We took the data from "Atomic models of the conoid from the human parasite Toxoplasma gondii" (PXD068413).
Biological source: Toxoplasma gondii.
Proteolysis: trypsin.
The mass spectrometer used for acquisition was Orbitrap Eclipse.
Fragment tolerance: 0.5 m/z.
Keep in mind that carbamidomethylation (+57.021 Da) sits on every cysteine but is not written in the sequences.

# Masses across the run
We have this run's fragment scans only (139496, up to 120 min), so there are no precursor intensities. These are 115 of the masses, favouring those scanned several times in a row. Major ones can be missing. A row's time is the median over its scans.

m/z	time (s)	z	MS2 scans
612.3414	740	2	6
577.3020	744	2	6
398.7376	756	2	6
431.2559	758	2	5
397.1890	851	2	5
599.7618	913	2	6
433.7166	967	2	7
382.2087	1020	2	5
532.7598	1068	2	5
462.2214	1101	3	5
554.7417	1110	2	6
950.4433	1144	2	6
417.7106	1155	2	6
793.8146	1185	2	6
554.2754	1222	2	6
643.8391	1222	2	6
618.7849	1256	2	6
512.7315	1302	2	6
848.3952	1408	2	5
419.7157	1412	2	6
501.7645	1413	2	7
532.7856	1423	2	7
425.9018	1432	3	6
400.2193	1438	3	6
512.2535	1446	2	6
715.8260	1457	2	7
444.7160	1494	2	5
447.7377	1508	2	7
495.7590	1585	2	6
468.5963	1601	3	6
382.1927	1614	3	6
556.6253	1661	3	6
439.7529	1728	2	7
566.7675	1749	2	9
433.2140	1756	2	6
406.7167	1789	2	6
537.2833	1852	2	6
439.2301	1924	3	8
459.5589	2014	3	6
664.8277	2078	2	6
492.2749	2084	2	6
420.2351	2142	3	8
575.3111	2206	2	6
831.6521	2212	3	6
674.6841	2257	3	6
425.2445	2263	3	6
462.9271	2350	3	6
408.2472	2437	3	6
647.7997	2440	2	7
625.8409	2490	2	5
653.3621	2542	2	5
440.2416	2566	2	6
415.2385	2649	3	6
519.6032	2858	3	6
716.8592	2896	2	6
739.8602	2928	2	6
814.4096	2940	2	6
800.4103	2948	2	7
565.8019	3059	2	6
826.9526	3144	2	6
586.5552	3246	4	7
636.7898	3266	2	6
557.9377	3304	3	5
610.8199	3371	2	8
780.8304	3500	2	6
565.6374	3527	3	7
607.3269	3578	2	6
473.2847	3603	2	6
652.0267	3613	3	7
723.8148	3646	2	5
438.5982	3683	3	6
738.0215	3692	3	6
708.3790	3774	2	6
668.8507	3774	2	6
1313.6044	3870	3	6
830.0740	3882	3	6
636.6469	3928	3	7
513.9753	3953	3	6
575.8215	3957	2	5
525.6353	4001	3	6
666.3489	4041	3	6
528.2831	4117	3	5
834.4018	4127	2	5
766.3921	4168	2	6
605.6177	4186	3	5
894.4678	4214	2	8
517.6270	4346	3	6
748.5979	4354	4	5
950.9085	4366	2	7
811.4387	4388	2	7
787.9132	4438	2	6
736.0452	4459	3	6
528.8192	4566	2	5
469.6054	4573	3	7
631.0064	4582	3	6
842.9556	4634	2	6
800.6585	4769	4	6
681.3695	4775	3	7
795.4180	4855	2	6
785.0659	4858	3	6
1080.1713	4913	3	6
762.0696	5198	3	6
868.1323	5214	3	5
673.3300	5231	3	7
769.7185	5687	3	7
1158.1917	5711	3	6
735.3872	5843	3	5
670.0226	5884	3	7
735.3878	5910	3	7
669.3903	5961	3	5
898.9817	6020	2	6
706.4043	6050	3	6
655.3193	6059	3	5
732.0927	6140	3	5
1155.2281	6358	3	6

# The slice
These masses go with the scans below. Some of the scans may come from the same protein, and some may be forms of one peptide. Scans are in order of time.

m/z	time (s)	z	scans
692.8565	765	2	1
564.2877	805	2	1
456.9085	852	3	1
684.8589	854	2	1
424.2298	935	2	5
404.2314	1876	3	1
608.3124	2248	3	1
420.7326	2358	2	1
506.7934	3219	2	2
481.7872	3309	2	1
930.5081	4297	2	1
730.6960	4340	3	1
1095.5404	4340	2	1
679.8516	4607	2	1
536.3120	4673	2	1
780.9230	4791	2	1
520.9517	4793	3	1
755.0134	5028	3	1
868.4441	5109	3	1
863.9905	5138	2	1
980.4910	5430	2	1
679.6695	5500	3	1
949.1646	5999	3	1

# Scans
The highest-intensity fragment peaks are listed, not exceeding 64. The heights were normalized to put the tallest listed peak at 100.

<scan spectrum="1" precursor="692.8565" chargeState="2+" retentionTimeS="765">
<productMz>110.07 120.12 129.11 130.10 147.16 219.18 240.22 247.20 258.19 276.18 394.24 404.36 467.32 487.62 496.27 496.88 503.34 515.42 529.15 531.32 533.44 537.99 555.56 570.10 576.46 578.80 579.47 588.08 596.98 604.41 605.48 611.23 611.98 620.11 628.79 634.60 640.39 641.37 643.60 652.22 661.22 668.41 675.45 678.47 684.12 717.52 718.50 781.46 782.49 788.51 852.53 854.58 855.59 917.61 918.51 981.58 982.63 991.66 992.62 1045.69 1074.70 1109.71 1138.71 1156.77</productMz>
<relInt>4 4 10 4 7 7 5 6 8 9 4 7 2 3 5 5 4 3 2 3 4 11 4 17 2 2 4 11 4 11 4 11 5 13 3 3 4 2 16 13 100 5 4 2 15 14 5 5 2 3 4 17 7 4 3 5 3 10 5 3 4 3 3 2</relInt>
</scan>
Assignments: 110.07 Imm-H, 120.12 Imm-F, 129.11 y1-H2O+, 147.16 y1+, 219.18 a2+, 247.20 b2+, 258.19 y2-H2O+, 276.18 y2+, 394.24 b3+, 404.36 y3+, 503.34 a4+, 515.42 y4-H2O+, 531.32 b4+, 533.44 y4+, 570.10 y9++, 604.41 y5+, 605.48 y5+ isotope, 620.11 b10++, 640.39 a5+, 643.60 y10++, 668.41 b5+, 684.12 prec-H2O++, 717.52 y6+, 718.50 y6+ isotope, 781.46 b6+, 782.49 b6+ isotope, 852.53 b7+, 854.58 y7+, 855.59 y7+ isotope, 981.58 b8+, 982.63 b8+ isotope, 991.66 y8+, 992.62 y8+ isotope, 1109.71 b9+, 1138.71 y9+
Sequence: VFM[Oxidation]HHLAEKEK (confidence 0.99)

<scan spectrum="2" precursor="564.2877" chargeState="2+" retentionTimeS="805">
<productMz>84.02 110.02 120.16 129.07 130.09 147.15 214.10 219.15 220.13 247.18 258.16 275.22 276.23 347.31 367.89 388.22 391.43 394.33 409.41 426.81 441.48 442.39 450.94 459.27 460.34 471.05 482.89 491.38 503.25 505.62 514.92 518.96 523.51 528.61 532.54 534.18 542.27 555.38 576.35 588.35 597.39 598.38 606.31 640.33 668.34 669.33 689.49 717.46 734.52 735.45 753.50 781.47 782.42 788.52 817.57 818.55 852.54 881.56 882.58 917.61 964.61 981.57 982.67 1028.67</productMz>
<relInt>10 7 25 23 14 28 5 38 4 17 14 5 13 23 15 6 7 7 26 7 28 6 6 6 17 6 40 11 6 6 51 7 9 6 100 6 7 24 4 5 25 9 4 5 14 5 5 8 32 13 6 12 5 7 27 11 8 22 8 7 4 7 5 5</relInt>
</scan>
Relative to scan 1, this peptide measures about 257.14 Da lighter. The peaks in common include that scan's b2+, b3+, b5+, b6+, b7+, b8+, y1+ and y2+. Moved by the same mass, divided by the ion's charge: scan 1's b10++ to 491.38 (b8++ here), y5+ to 347.31 (y3+ here), y6+ to 460.34 (y4+ here), y7+ to 597.39 (y5+ here), y8+ to 734.52 (y6+ here).
Assignments: 110.02 Imm-H, 120.16 Imm-F, 129.07 y1-H2O+, 147.15 y1+, 219.15 a2+, 247.18 b2+, 258.16 y2-H2O+, 276.23 y2+, 347.31 y3+, 367.89 y6++, 394.33 b3+, 441.48 y7++, 460.34 y4+, 491.38 b8++, 514.92 y8++, 555.38 prec-H2O++, 597.39 y5+, 598.38 y5+ isotope, 640.33 a5+, 668.34 b5+, 669.33 b5+ isotope, 717.46 y6-NH3+, 734.52 y6+, 735.45 y6+ isotope, 753.50 a6+, 781.47 b6+, 782.42 b6+ isotope, 852.54 b7+, 881.56 y7+, 882.58 y7+ isotope, 981.57 b8+, 982.67 b8+ isotope, 1028.67 y8+
Sequence: VFM[Oxidation]HHLAEK (confidence 0.99)

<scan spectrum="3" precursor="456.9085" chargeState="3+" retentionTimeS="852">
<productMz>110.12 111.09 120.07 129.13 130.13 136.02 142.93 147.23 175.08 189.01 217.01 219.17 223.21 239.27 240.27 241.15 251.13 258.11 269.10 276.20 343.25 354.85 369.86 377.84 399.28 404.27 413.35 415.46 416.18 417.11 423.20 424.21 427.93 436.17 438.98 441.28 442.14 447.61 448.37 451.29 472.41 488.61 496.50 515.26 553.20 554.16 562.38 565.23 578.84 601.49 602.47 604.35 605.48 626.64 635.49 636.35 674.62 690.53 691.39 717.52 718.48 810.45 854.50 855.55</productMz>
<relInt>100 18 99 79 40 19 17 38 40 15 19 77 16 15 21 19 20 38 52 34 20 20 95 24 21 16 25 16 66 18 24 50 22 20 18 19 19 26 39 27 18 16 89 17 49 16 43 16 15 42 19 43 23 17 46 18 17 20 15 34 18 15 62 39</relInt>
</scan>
Compared with scan 1, the neutral mass is about 15.99 Da lighter. Recurring here: that scan's y1+, y2+, y3+, y5+, y6+ and y7+. Moved by the same mass, divided by the ion's charge: scan 1's b4+ to 515.26, y10++ to 635.49.
Assignments: 110.12 Imm-H, 120.07 Imm-F, 129.13 y1-H2O+, 147.23 y1+, 219.17 a2+, 276.20 y2+, 404.27 y3+, 424.21 y10+++, 427.93 y7++, 451.29 prec-H2O+++, 496.50 y8++, 515.26 b4+, 604.35 y5+, 605.48 y5+ isotope, 635.49 y10++, 717.52 y6+, 718.48 y6+ isotope, 854.50 y7+, 855.55 y7+ isotope
Sequence: VFMHHLAEKEK (confidence 0.99)

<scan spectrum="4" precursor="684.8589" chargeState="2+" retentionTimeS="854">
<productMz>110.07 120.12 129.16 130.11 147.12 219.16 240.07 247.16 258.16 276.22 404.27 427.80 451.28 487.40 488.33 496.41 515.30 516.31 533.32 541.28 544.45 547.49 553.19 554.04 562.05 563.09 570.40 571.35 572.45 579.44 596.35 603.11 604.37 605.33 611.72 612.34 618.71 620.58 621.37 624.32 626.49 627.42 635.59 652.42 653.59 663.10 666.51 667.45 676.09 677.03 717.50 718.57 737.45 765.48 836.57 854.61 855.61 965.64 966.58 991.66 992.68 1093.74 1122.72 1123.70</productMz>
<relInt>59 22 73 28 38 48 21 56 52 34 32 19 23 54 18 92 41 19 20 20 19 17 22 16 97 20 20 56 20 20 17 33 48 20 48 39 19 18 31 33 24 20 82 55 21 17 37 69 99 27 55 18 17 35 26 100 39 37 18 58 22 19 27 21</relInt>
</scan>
The same neutral mass as scan 3, in a different charge state and at about the same time. Recurring here: scan 3's y2+, y3+, y5+, y6+, y7+, y7++, y8++ and y10++.
Assignments: 110.07 Imm-H, 120.12 Imm-F, 129.16 y1-H2O+, 147.12 y1+, 219.16 a2+, 247.16 b2+, 276.22 y2+, 404.27 y3+, 427.80 y7++, 496.41 y8++, 515.30 b4+, 533.32 y4+, 547.49 b9++, 562.05 y9++, 604.37 y5+, 605.33 y5+ isotope, 635.59 y10++, 652.42 b5+, 653.59 b5+ isotope, 676.09 prec-H2O++, 717.50 y6+, 718.57 y6+ isotope, 737.45 a6+, 765.48 b6+, 836.57 b7+ or y7-H2O+, 854.61 y7+, 855.61 y7+ isotope, 965.64 b8+, 966.58 b8+ isotope, 991.66 y8+, 992.68 y8+ isotope, 1093.74 b9+, 1122.72 y9+, 1123.70 y9+ isotope
Sequence: VFMHHLAEKEK (confidence 0.99)

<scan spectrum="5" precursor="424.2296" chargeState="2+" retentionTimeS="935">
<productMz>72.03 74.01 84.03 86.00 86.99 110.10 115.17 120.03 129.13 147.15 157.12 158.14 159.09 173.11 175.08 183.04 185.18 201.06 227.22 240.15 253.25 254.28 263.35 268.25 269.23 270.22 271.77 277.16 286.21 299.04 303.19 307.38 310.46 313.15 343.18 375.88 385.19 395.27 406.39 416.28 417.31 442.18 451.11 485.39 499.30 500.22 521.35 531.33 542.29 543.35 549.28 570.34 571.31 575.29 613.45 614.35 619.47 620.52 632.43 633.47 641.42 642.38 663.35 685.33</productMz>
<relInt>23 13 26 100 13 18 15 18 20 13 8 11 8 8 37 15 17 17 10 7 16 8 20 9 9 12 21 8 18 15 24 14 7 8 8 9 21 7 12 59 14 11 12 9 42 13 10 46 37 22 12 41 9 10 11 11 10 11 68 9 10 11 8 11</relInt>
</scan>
Assignments: 72.03 Imm-V, 129.13 y1-H2O+, 147.15 y1+, 157.12 a2+, 185.18 b2+, 268.25 b3-H2O+, 286.21 b3+, 385.19 b4+, 406.39 y4+, 442.18 b5+, 499.30 b6+, 500.22 b6+ isotope, 663.35 y7+
Sequence: LATVGGDSK (confidence 0.75)

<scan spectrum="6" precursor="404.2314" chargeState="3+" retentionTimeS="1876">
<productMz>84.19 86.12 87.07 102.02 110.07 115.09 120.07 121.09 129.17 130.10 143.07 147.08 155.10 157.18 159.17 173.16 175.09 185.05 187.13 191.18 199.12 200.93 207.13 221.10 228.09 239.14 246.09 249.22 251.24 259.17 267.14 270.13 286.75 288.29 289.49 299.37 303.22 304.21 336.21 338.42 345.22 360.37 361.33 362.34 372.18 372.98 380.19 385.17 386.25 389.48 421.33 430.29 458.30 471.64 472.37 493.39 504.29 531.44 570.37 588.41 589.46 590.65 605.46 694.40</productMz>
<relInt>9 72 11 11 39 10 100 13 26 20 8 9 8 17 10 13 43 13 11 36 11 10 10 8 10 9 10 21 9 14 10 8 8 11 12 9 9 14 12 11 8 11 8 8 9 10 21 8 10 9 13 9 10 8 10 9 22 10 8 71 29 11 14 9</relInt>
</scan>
Assignments: 86.12 Imm-L/I, 110.07 Imm-H, 175.09 y1+, 303.22 y5++, 304.21 y2+, 380.19 b3+, 385.17 y3-H2O+, 386.25 y3-NH3+, 504.29 y4+
Sequence: IEHLLTTVER (confidence 0.90)

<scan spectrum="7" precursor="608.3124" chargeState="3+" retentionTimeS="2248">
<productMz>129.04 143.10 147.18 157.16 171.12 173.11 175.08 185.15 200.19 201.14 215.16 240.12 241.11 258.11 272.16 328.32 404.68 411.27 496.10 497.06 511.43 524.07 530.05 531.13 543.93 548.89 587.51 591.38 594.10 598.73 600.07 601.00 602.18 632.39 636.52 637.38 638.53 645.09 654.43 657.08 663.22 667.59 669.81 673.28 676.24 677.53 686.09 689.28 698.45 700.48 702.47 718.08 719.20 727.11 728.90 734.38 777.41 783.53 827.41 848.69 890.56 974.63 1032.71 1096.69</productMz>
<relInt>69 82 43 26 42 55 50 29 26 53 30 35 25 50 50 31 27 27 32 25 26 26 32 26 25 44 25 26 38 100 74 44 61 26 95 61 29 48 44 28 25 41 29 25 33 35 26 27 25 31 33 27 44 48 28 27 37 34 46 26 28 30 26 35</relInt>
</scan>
Assignments: 143.10 a2+, 157.16 y1-H2O+, 171.12 b2+, 175.08 y1+, 240.12 b3-H2O+, 258.11 b3+, 411.27 y3+, 548.89 y9++, 594.10 b11++, 598.73 y10++, 636.52 y5+, 727.11 y12++, 783.53 y13++, 827.41 y14++
Sequence: GLSLEQVGQQM[Oxidation]PQHVR (confidence 0.99)

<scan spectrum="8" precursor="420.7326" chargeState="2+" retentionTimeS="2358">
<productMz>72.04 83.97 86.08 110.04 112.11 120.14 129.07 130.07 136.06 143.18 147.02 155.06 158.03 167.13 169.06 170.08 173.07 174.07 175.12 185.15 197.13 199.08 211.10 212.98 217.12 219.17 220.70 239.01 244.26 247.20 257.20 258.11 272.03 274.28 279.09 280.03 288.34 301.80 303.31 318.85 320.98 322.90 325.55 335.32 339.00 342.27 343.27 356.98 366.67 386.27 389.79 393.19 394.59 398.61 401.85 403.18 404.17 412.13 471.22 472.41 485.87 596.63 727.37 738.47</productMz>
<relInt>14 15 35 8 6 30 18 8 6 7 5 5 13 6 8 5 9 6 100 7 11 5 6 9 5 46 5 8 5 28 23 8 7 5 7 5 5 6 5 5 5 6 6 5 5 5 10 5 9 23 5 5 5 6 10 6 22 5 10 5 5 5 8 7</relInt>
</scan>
Assignments: nothing assigned
Sequence: no confident match

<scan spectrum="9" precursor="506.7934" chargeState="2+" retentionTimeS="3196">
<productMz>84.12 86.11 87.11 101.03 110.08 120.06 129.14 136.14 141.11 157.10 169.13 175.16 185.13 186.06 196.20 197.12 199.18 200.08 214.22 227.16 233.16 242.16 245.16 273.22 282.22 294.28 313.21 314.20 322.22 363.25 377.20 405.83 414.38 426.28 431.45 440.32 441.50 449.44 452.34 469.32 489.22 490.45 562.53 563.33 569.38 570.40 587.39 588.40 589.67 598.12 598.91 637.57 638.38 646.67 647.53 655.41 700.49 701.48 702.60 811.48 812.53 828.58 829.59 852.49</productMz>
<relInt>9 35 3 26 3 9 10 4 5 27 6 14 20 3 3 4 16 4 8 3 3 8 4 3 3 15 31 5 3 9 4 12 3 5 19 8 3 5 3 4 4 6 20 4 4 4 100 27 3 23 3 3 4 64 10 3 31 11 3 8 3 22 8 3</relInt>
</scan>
Assignments: 86.11 Imm-L/I, 157.10 a2+ or y1-H2O+, 175.16 y1+, 185.13 b2+, 273.22 y2-NH3+, 294.28 y5++, 313.21 b3+, 377.20 y3+, 405.83 y7-H2O++, 426.28 b4+, 490.45 y4+, 569.38 y5-H2O+, 587.39 y5+, 588.40 y5+ isotope, 700.49 y6+, 701.48 y6+ isotope, 811.48 y7-NH3+, 812.53 y7-NH3+ isotope, 828.58 y7+, 829.59 y7+ isotope
Sequence: ALQLPLSDR (confidence 0.99)

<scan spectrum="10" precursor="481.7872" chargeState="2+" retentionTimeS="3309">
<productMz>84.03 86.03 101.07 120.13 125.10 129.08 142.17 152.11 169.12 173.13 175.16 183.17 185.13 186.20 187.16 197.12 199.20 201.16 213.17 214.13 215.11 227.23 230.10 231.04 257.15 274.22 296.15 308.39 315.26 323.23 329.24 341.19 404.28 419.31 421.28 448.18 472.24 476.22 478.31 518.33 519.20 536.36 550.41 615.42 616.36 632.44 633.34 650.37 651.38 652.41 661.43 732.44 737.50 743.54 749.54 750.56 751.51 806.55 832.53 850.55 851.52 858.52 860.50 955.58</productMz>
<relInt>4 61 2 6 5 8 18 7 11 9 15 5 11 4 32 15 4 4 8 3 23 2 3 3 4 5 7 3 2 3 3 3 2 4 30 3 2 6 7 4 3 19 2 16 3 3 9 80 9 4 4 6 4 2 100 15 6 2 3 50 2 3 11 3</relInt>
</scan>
Assignments: 86.03 Imm-L/I, 120.13 Imm-F, 175.16 y1+, 185.13 a2+, 213.17 b2+, 257.15 y2-NH3+, 274.22 y2+, 404.28 y3-NH3+, 421.28 y3+, 550.41 y4+, 633.34 y5-H2O+, 651.38 y5+, 652.41 y5+ isotope, 661.43 a6+, 732.44 y6-H2O+
Sequence: VLVTEFVR (confidence 0.99)

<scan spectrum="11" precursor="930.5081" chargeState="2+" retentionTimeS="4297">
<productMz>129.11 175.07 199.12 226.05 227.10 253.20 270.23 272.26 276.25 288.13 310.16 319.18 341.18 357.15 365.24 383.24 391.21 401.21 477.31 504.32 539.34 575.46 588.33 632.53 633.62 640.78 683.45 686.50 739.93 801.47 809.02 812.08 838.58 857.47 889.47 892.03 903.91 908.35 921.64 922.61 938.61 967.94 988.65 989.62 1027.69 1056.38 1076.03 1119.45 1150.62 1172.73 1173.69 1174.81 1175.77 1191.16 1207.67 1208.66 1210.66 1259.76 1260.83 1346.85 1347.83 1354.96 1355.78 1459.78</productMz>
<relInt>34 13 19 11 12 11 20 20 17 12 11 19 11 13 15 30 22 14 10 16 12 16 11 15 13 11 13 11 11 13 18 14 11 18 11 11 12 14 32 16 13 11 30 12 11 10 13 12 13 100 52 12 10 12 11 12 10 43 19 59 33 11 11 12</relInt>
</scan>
Assignments: 175.07 y1+, 199.12 a2+, 227.10 b2+, 319.18 y3+, 383.24 b4-H2O+, 401.21 b4+, 632.53 y6+, 686.50 y7-NH3+, 921.64 prec-H2O++, 988.65 y10+, 989.62 y10+ isotope, 1172.73 y12+, 1173.69 y12+ isotope, 1210.66 b13-H2O+, 1259.76 y13+, 1260.83 y13+ isotope, 1346.85 y14+, 1347.83 y14+ isotope, 1459.78 y15+
Sequence: LISSLSSPSPSTALSLSGR (confidence 0.99)

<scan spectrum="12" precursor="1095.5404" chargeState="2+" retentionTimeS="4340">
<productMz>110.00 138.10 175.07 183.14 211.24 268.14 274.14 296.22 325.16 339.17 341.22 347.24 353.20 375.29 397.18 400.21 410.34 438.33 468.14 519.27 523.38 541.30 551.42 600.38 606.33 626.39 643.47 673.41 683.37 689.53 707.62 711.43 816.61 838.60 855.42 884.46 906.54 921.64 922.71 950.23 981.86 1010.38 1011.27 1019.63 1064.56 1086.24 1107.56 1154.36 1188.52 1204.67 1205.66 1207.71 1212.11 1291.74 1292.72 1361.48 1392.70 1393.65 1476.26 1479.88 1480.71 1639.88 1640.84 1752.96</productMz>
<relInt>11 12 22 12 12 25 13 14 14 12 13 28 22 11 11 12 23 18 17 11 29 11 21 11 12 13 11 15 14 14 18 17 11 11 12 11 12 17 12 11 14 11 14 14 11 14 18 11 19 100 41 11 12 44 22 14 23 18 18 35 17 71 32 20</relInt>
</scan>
Assignments: 175.07 y1+, 325.16 b4+, 347.24 y3+, 410.34 a5+, 438.33 b5+, 519.27 y5+, 523.38 a6+, 551.42 b6+, 606.33 y6+, 683.37 a7+, 707.62 y7+, 711.43 b7+, 921.64 y9+, 922.71 y9+ isotope, 1107.56 y11+, 1204.67 y12+, 1205.66 y12+ isotope, 1291.74 y13+, 1292.72 y13+ isotope, 1392.70 y14+, 1393.65 y14+ isotope, 1479.88 y15+, 1480.71 y15+ isotope, 1639.88 y16+, 1640.84 y16+ isotope, 1752.96 y17+
Sequence: GLGPLLCSTSPGETLTSGDTAR (confidence 0.99)

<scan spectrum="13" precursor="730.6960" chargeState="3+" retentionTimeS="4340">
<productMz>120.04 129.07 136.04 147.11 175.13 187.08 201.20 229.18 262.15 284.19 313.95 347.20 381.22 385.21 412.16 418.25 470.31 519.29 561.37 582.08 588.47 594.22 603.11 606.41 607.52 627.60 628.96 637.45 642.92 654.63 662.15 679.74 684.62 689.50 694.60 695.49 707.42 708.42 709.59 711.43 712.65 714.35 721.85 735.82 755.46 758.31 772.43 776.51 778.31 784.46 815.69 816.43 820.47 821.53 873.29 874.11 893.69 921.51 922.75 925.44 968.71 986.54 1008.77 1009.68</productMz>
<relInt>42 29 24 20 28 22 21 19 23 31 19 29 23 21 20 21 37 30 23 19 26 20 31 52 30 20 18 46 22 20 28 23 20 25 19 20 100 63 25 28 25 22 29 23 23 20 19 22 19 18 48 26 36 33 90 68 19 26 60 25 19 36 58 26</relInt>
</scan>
The same neutral mass as scan 12, at another charge and at about the same time. The peaks in common include that scan's b7+, y1+, y3+, y5+, y6+, y7+ and y9+.
Assignments: 175.13 y1+, 229.18 y2-NH3+, 347.20 y3+, 519.29 y5+, 603.11 y12++, 606.41 y6+, 707.42 y7+, 711.43 b7+, 820.47 y8+, 921.51 y9+, 922.75 b19++, 986.54 b10+, 1008.77 b21++
Sequence: GLGPLLCSTSPGETLTSGDTAR (confidence 0.90)

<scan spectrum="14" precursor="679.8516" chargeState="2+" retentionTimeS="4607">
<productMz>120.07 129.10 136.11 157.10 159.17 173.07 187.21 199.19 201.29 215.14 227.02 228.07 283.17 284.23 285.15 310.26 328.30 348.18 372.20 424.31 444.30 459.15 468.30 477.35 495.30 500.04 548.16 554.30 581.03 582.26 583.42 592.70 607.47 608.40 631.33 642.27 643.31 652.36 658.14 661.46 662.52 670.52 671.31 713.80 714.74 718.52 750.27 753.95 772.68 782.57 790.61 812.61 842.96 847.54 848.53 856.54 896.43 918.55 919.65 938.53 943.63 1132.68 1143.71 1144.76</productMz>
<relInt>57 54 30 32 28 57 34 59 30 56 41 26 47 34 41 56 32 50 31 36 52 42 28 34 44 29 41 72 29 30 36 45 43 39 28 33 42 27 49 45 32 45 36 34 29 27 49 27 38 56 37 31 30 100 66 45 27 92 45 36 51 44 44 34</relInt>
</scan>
Assignments: 120.07 Imm-F, 199.19 b2-NH3+, 285.15 b3-H2O+, 348.18 y4+, 495.30 y5+, 642.27 y6+, 856.54 y8+, 943.63 y9+, 1143.71 y11+, 1144.76 y11+ isotope
Sequence: TNSLSTLFFGGSK (confidence 0.99)

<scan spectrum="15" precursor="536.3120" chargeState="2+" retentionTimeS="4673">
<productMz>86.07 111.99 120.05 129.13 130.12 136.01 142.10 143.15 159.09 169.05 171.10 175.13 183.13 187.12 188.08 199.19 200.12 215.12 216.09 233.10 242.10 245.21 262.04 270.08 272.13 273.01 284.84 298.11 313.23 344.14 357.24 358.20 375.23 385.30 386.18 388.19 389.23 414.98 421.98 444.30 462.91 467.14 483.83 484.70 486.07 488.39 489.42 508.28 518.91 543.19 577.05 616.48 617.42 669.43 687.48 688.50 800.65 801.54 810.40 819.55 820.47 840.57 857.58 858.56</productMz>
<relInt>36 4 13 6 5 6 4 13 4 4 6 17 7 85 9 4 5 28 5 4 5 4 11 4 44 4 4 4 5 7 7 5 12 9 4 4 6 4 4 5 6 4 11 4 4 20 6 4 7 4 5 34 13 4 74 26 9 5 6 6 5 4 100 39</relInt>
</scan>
Assignments: 86.07 Imm-L/I, 175.13 y1+, 187.12 a2+, 215.12 b2+, 245.21 y2-NH3+, 262.04 y2+, 272.13 b3+, 375.23 y3+, 385.30 b4+, 488.39 y4+, 489.42 y4+ isotope, 616.48 y5+, 617.42 y5+ isotope, 687.48 y6+, 688.50 y6+ isotope, 800.65 y7+, 801.54 y7+ isotope, 840.57 y8-NH3+, 857.58 y8+, 858.56 y8+ isotope
Sequence: DVGLAQLLSR (confidence 0.99)

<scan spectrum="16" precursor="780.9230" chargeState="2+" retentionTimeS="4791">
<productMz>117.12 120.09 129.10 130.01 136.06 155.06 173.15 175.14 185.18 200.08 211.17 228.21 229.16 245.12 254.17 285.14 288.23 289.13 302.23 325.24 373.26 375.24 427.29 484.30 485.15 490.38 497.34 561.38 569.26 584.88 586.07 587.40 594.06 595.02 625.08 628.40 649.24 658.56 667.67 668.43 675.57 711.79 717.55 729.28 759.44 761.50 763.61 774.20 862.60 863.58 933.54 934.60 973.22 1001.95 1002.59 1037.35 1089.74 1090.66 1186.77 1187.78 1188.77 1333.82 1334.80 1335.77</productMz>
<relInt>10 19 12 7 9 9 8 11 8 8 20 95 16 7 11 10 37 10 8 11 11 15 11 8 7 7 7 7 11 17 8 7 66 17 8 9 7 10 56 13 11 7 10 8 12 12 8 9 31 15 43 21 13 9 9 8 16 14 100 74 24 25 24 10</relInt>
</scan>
Assignments: 120.09 Imm-F, 175.14 y1+, 200.08 a2+, 211.17 b2-NH3+, 228.21 b2+, 288.23 y2+, 375.24 b3+, 490.38 y4+, 561.38 y5+, 594.06 y12++, 628.40 b6+, 658.56 y13-H2O++, 667.67 y13++, 761.50 y7+, 862.60 y8+, 863.58 y8+ isotope, 933.54 y9+, 934.60 y9+ isotope, 1089.74 y11+, 1090.66 y11+ isotope, 1186.77 y12+, 1187.78 y12+ isotope, 1333.82 y13+, 1334.80 y13+ isotope
Sequence: VQFPGVATSIASDLR (confidence 0.99)

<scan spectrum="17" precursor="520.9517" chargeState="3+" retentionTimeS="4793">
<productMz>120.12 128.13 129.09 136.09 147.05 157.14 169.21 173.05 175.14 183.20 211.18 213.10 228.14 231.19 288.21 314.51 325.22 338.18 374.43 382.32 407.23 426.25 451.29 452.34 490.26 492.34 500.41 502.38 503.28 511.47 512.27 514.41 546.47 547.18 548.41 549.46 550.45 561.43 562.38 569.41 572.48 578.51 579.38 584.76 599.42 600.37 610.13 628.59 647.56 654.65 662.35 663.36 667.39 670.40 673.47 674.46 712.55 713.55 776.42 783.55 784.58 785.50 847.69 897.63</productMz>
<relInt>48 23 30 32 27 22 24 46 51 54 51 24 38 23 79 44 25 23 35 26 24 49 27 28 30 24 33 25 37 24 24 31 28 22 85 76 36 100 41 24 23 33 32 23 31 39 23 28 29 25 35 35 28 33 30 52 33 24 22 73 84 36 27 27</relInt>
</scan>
Same neutral mass as scan 16, in a different charge state and at about the same time. Recurring here: scan 16's b2+, y1+, y2+, y4+, y5+ and y13++.
Assignments: 120.12 Imm-F, 157.14 y1-H2O+, 175.14 y1+, 228.14 b2+, 288.21 y2+, 490.26 y4+, 561.43 y5+, 562.38 y5+ isotope, 667.39 y13++, 674.46 y6+
Sequence: VQFPGVATSIASDLR (confidence 0.99)

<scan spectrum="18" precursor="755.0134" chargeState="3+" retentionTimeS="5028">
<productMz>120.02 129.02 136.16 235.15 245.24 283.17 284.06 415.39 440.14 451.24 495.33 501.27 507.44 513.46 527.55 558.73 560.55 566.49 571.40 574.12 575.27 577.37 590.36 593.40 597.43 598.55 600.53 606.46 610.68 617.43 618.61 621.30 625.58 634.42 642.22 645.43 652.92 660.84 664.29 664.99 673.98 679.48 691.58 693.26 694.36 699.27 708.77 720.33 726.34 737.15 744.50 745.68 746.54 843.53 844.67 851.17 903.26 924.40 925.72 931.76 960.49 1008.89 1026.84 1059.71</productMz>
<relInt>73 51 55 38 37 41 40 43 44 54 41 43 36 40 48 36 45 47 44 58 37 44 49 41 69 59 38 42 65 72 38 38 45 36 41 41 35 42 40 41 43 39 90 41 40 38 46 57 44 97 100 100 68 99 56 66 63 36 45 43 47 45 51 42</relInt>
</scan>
Assignments: 120.02 Imm-F, 129.02 b2+, 136.16 Imm-Y, 597.43 y5+, 726.34 b7+, 744.50 y6+, 843.53 y7+, 844.67 y7+ isotope, 851.17 y14++, 924.40 y15++, 1059.71 y9+
Sequence: AGESAM[Oxidation]YSFEDSEVFSLLHK (confidence 0.95)

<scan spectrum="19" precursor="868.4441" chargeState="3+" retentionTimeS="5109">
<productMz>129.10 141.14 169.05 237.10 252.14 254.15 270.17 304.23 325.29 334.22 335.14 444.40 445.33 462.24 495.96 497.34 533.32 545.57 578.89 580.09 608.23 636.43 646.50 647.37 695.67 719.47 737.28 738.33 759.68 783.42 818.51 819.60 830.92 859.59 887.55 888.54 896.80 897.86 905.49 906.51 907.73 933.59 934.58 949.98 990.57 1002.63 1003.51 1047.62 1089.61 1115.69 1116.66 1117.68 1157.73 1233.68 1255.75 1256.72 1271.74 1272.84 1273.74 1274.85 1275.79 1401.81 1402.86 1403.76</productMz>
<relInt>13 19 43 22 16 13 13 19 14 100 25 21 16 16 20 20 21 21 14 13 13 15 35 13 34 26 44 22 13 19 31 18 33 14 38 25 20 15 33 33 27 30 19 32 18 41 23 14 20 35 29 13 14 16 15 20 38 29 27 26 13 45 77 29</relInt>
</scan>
Assignments: 252.14 b3+, 304.23 y2+, 444.40 y7++, 495.96 b10++, 533.32 y4+, 545.57 b11++, 636.43 b6+, 646.50 y5+, 647.37 y5+ isotope, 695.67 b15++, 719.47 b7-H2O+, 887.55 y7+, 888.54 y7+ isotope, 933.59 b9+, 934.58 b9+ isotope, 990.57 b10+, 1002.63 y8+, 1003.51 y8+ isotope, 1089.61 b11+, 1115.69 y9+, 1116.66 y9+ isotope, 1233.68 b13+, 1271.74 y11+, 1272.84 y11+ isotope
Sequence: HGGQQQTPVGVSGVGVIDQILNDER (confidence 0.99)

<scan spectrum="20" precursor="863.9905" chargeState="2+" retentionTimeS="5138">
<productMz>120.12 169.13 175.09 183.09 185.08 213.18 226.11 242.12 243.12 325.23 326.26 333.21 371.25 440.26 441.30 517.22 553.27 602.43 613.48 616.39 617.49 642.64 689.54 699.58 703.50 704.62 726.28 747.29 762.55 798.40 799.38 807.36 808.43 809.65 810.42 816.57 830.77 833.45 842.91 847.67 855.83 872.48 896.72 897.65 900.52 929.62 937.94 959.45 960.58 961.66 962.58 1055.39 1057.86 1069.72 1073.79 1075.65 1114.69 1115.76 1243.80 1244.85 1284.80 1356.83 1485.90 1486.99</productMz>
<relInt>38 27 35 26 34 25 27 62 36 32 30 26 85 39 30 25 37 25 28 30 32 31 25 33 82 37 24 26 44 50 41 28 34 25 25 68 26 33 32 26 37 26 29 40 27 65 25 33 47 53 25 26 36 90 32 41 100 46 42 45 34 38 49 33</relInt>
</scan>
Assignments: 175.09 y1+, 242.12 b2+, 371.25 b3+, 613.48 b5+ or y11-H2O++, 616.39 y5+, 703.50 y6+, 704.62 y6+ isotope, 798.40 b7+, 807.36 y14++, 816.57 y7+, 929.62 y8+, 1057.86 y9+, 1114.69 y10+, 1115.76 y10+ isotope, 1243.80 y11+, 1356.83 y12+, 1485.90 y13+, 1486.99 y13+ isotope
Sequence: IQELEGQLLSLTQVR (confidence 0.99)

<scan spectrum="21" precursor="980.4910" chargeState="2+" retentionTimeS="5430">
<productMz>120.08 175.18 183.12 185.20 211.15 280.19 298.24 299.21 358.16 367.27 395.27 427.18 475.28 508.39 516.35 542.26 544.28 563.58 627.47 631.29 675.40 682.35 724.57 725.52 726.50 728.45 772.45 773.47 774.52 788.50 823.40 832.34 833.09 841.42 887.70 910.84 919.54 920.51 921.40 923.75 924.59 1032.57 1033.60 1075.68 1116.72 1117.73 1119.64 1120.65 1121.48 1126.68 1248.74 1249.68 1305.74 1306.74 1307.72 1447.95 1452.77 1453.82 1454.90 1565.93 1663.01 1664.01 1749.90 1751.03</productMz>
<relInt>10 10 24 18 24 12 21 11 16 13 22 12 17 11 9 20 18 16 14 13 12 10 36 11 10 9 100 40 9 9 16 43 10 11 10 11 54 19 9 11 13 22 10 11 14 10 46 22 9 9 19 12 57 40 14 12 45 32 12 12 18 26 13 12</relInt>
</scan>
Assignments: 120.08 Imm-F, 175.18 y1+, 183.12 a2+, 211.15 b2+, 280.19 b3-H2O+, 298.24 b3+, 367.27 a4+, 395.27 b4+, 475.28 y4+, 508.39 b5+, 627.47 a6+, 675.40 y6+, 772.45 y7+, 773.47 y7+ isotope, 832.34 y15++, 841.42 b8+, 919.54 y8+, 920.51 y8+ isotope, 1032.57 y9+, 1033.60 y9+ isotope, 1119.64 y10+, 1120.65 y10+ isotope, 1248.74 y11+, 1249.68 y11+ isotope, 1305.74 y12+, 1306.74 y12+ isotope, 1452.77 y13+, 1453.82 y13+ isotope, 1565.93 y14+, 1663.01 y15+, 1749.90 y16+, 1751.03 y16+ isotope
Sequence: LPSPLFGESLFPAEGNER (confidence 0.99)

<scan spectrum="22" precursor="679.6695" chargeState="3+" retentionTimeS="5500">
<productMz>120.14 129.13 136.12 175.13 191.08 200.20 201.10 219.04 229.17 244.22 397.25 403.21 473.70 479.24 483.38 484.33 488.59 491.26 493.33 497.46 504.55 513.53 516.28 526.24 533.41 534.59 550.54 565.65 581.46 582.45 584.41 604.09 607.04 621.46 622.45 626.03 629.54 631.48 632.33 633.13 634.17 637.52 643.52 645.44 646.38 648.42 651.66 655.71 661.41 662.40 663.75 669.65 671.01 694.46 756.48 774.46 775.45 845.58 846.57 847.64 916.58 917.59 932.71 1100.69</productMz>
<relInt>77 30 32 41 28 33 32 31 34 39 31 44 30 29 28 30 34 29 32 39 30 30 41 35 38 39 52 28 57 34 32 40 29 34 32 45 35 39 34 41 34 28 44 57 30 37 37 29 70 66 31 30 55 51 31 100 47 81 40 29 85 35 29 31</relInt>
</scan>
Assignments: 120.14 Imm-F, 175.13 y1+, 191.08 a2+, 219.04 b2+, 403.21 y3+, 497.46 b9++, 516.28 y4+, 645.44 y5+, 646.38 y5+ isotope, 694.46 b6+, 774.46 y6+, 775.45 y6+ isotope, 845.58 y7+, 846.57 y7+ isotope, 916.58 y8+, 917.59 y8+ isotope
Sequence: FAAFEQVEAQAAEELEVR (confidence 0.99)

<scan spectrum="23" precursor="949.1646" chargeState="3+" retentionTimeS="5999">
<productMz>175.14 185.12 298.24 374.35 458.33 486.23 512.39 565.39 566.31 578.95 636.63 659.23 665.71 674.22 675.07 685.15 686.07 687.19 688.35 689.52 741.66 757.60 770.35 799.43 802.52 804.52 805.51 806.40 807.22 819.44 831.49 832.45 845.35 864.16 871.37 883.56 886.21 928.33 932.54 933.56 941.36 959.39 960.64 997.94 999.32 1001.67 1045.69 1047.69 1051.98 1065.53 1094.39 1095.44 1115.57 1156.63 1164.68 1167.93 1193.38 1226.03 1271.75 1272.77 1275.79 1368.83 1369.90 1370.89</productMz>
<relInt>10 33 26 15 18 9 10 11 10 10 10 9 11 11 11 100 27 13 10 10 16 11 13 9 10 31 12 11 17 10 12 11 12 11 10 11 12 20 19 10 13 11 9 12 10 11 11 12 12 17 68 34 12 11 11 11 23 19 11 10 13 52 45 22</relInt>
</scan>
Assignments: 175.14 y1+, 185.12 b2+, 298.24 b3+, 374.35 y4+, 512.39 b5+, 636.63 y12++, 685.15 y13++, 741.66 y14++, 804.52 y8+, 805.51 y8+ isotope, 932.54 y9+, 933.56 y9+ isotope, 1045.69 y10+, 1094.39 y21++, 1156.63 y11-H2O+, 1164.68 b11+, 1167.93 y22++, 1271.75 y12+, 1272.77 y12+ isotope, 1368.83 y13+, 1369.90 y13+ isotope
Sequence: IALVDM[Oxidation]PSSFSLSLPPELKPAFDAAGR (confidence 0.99)

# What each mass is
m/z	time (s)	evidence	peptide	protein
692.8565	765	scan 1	VFM[Oxidation]HHLAEKEK	Mitochondrial pyruvate carrier (A0A125YZA0)
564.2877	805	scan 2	VFM[Oxidation]HHLAEK	Mitochondrial pyruvate carrier (A0A125YZA0)
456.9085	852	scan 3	VFMHHLAEKEK	Mitochondrial pyruvate carrier (A0A125YZA0)
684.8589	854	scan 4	VFMHHLAEKEK	Mitochondrial pyruvate carrier (A0A125YZA0)
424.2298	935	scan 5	LATVGGDSK (uncertain)	indole-3-glycerol-phosphate synthase (S8EVL1), if the peptide is right
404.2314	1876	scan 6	IEHLLTTVER	Kinesin motor domain-containing protein (S8F9P8)
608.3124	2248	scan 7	GLSLEQVGQQM[Oxidation]PQHVR	ABC1 protein (S8GNC9)
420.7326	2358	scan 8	unknown	-
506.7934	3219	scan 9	ALQLPLSDR	Mitochondrial pyruvate carrier (A0A125YZA0)
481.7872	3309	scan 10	VLVTEFVR	ABC1 protein (S8GNC9)
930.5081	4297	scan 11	LISSLSSPSPSTALSLSGR	Kinesin motor domain-containing protein (S8F9P8)
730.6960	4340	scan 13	GLGPLLCSTSPGETLTSGDTAR	ABC1 protein (S8GNC9)
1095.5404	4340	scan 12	GLGPLLCSTSPGETLTSGDTAR	ABC1 protein (S8GNC9)
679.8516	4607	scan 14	TNSLSTLFFGGSK	Kinesin motor domain-containing protein (S8F9P8)
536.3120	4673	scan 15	DVGLAQLLSR	Kinesin motor domain-containing protein (S8F9P8)
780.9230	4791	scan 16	VQFPGVATSIASDLR	ABC1 protein (S8GNC9)
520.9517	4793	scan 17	VQFPGVATSIASDLR	ABC1 protein (S8GNC9)
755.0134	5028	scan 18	AGESAM[Oxidation]YSFEDSEVFSLLHK	ABC1 protein (S8GNC9)
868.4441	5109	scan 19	HGGQQQTPVGVSGVGVIDQILNDER	ABC1 protein (S8GNC9)
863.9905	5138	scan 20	IQELEGQLLSLTQVR	ABC1 protein (S8GNC9)
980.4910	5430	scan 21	LPSPLFGESLFPAEGNER	ABC1 protein (S8GNC9)
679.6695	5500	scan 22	FAAFEQVEAQAAEELEVR	Kinesin motor domain-containing protein (S8F9P8)
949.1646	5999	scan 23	IALVDM[Oxidation]PSSFSLSLPPELKPAFDAAGR	Kinesin motor domain-containing protein (S8F9P8)

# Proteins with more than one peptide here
- Scans 1, 2, 3, 4 and 9: 3 peptides of Mitochondrial pyruvate carrier (TGME49_204370, A0A125YZA0). These scans cover residues 21-29 and 117-127 of its 135 residues.
- Scans 6, 11, 14, 15, 22 and 23: 6 peptides of Kinesin motor domain-containing protein (TGME49_201230, S8F9P8). These scans cover residues 527-536, 775-792, 825-837, 921-930, 1092-1118 and 1128-1146 of its 1249 residues.
- Scans 7, 10, 12, 13, 16, 17, 18, 19, 20 and 21: 8 peptides of ABC1 protein (TGME49_203940, S8GNC9). These scans cover residues 625-664, 687-701, 963-987, 1087-1101, 1172-1195 and 1306-1325 of its 1395 residues.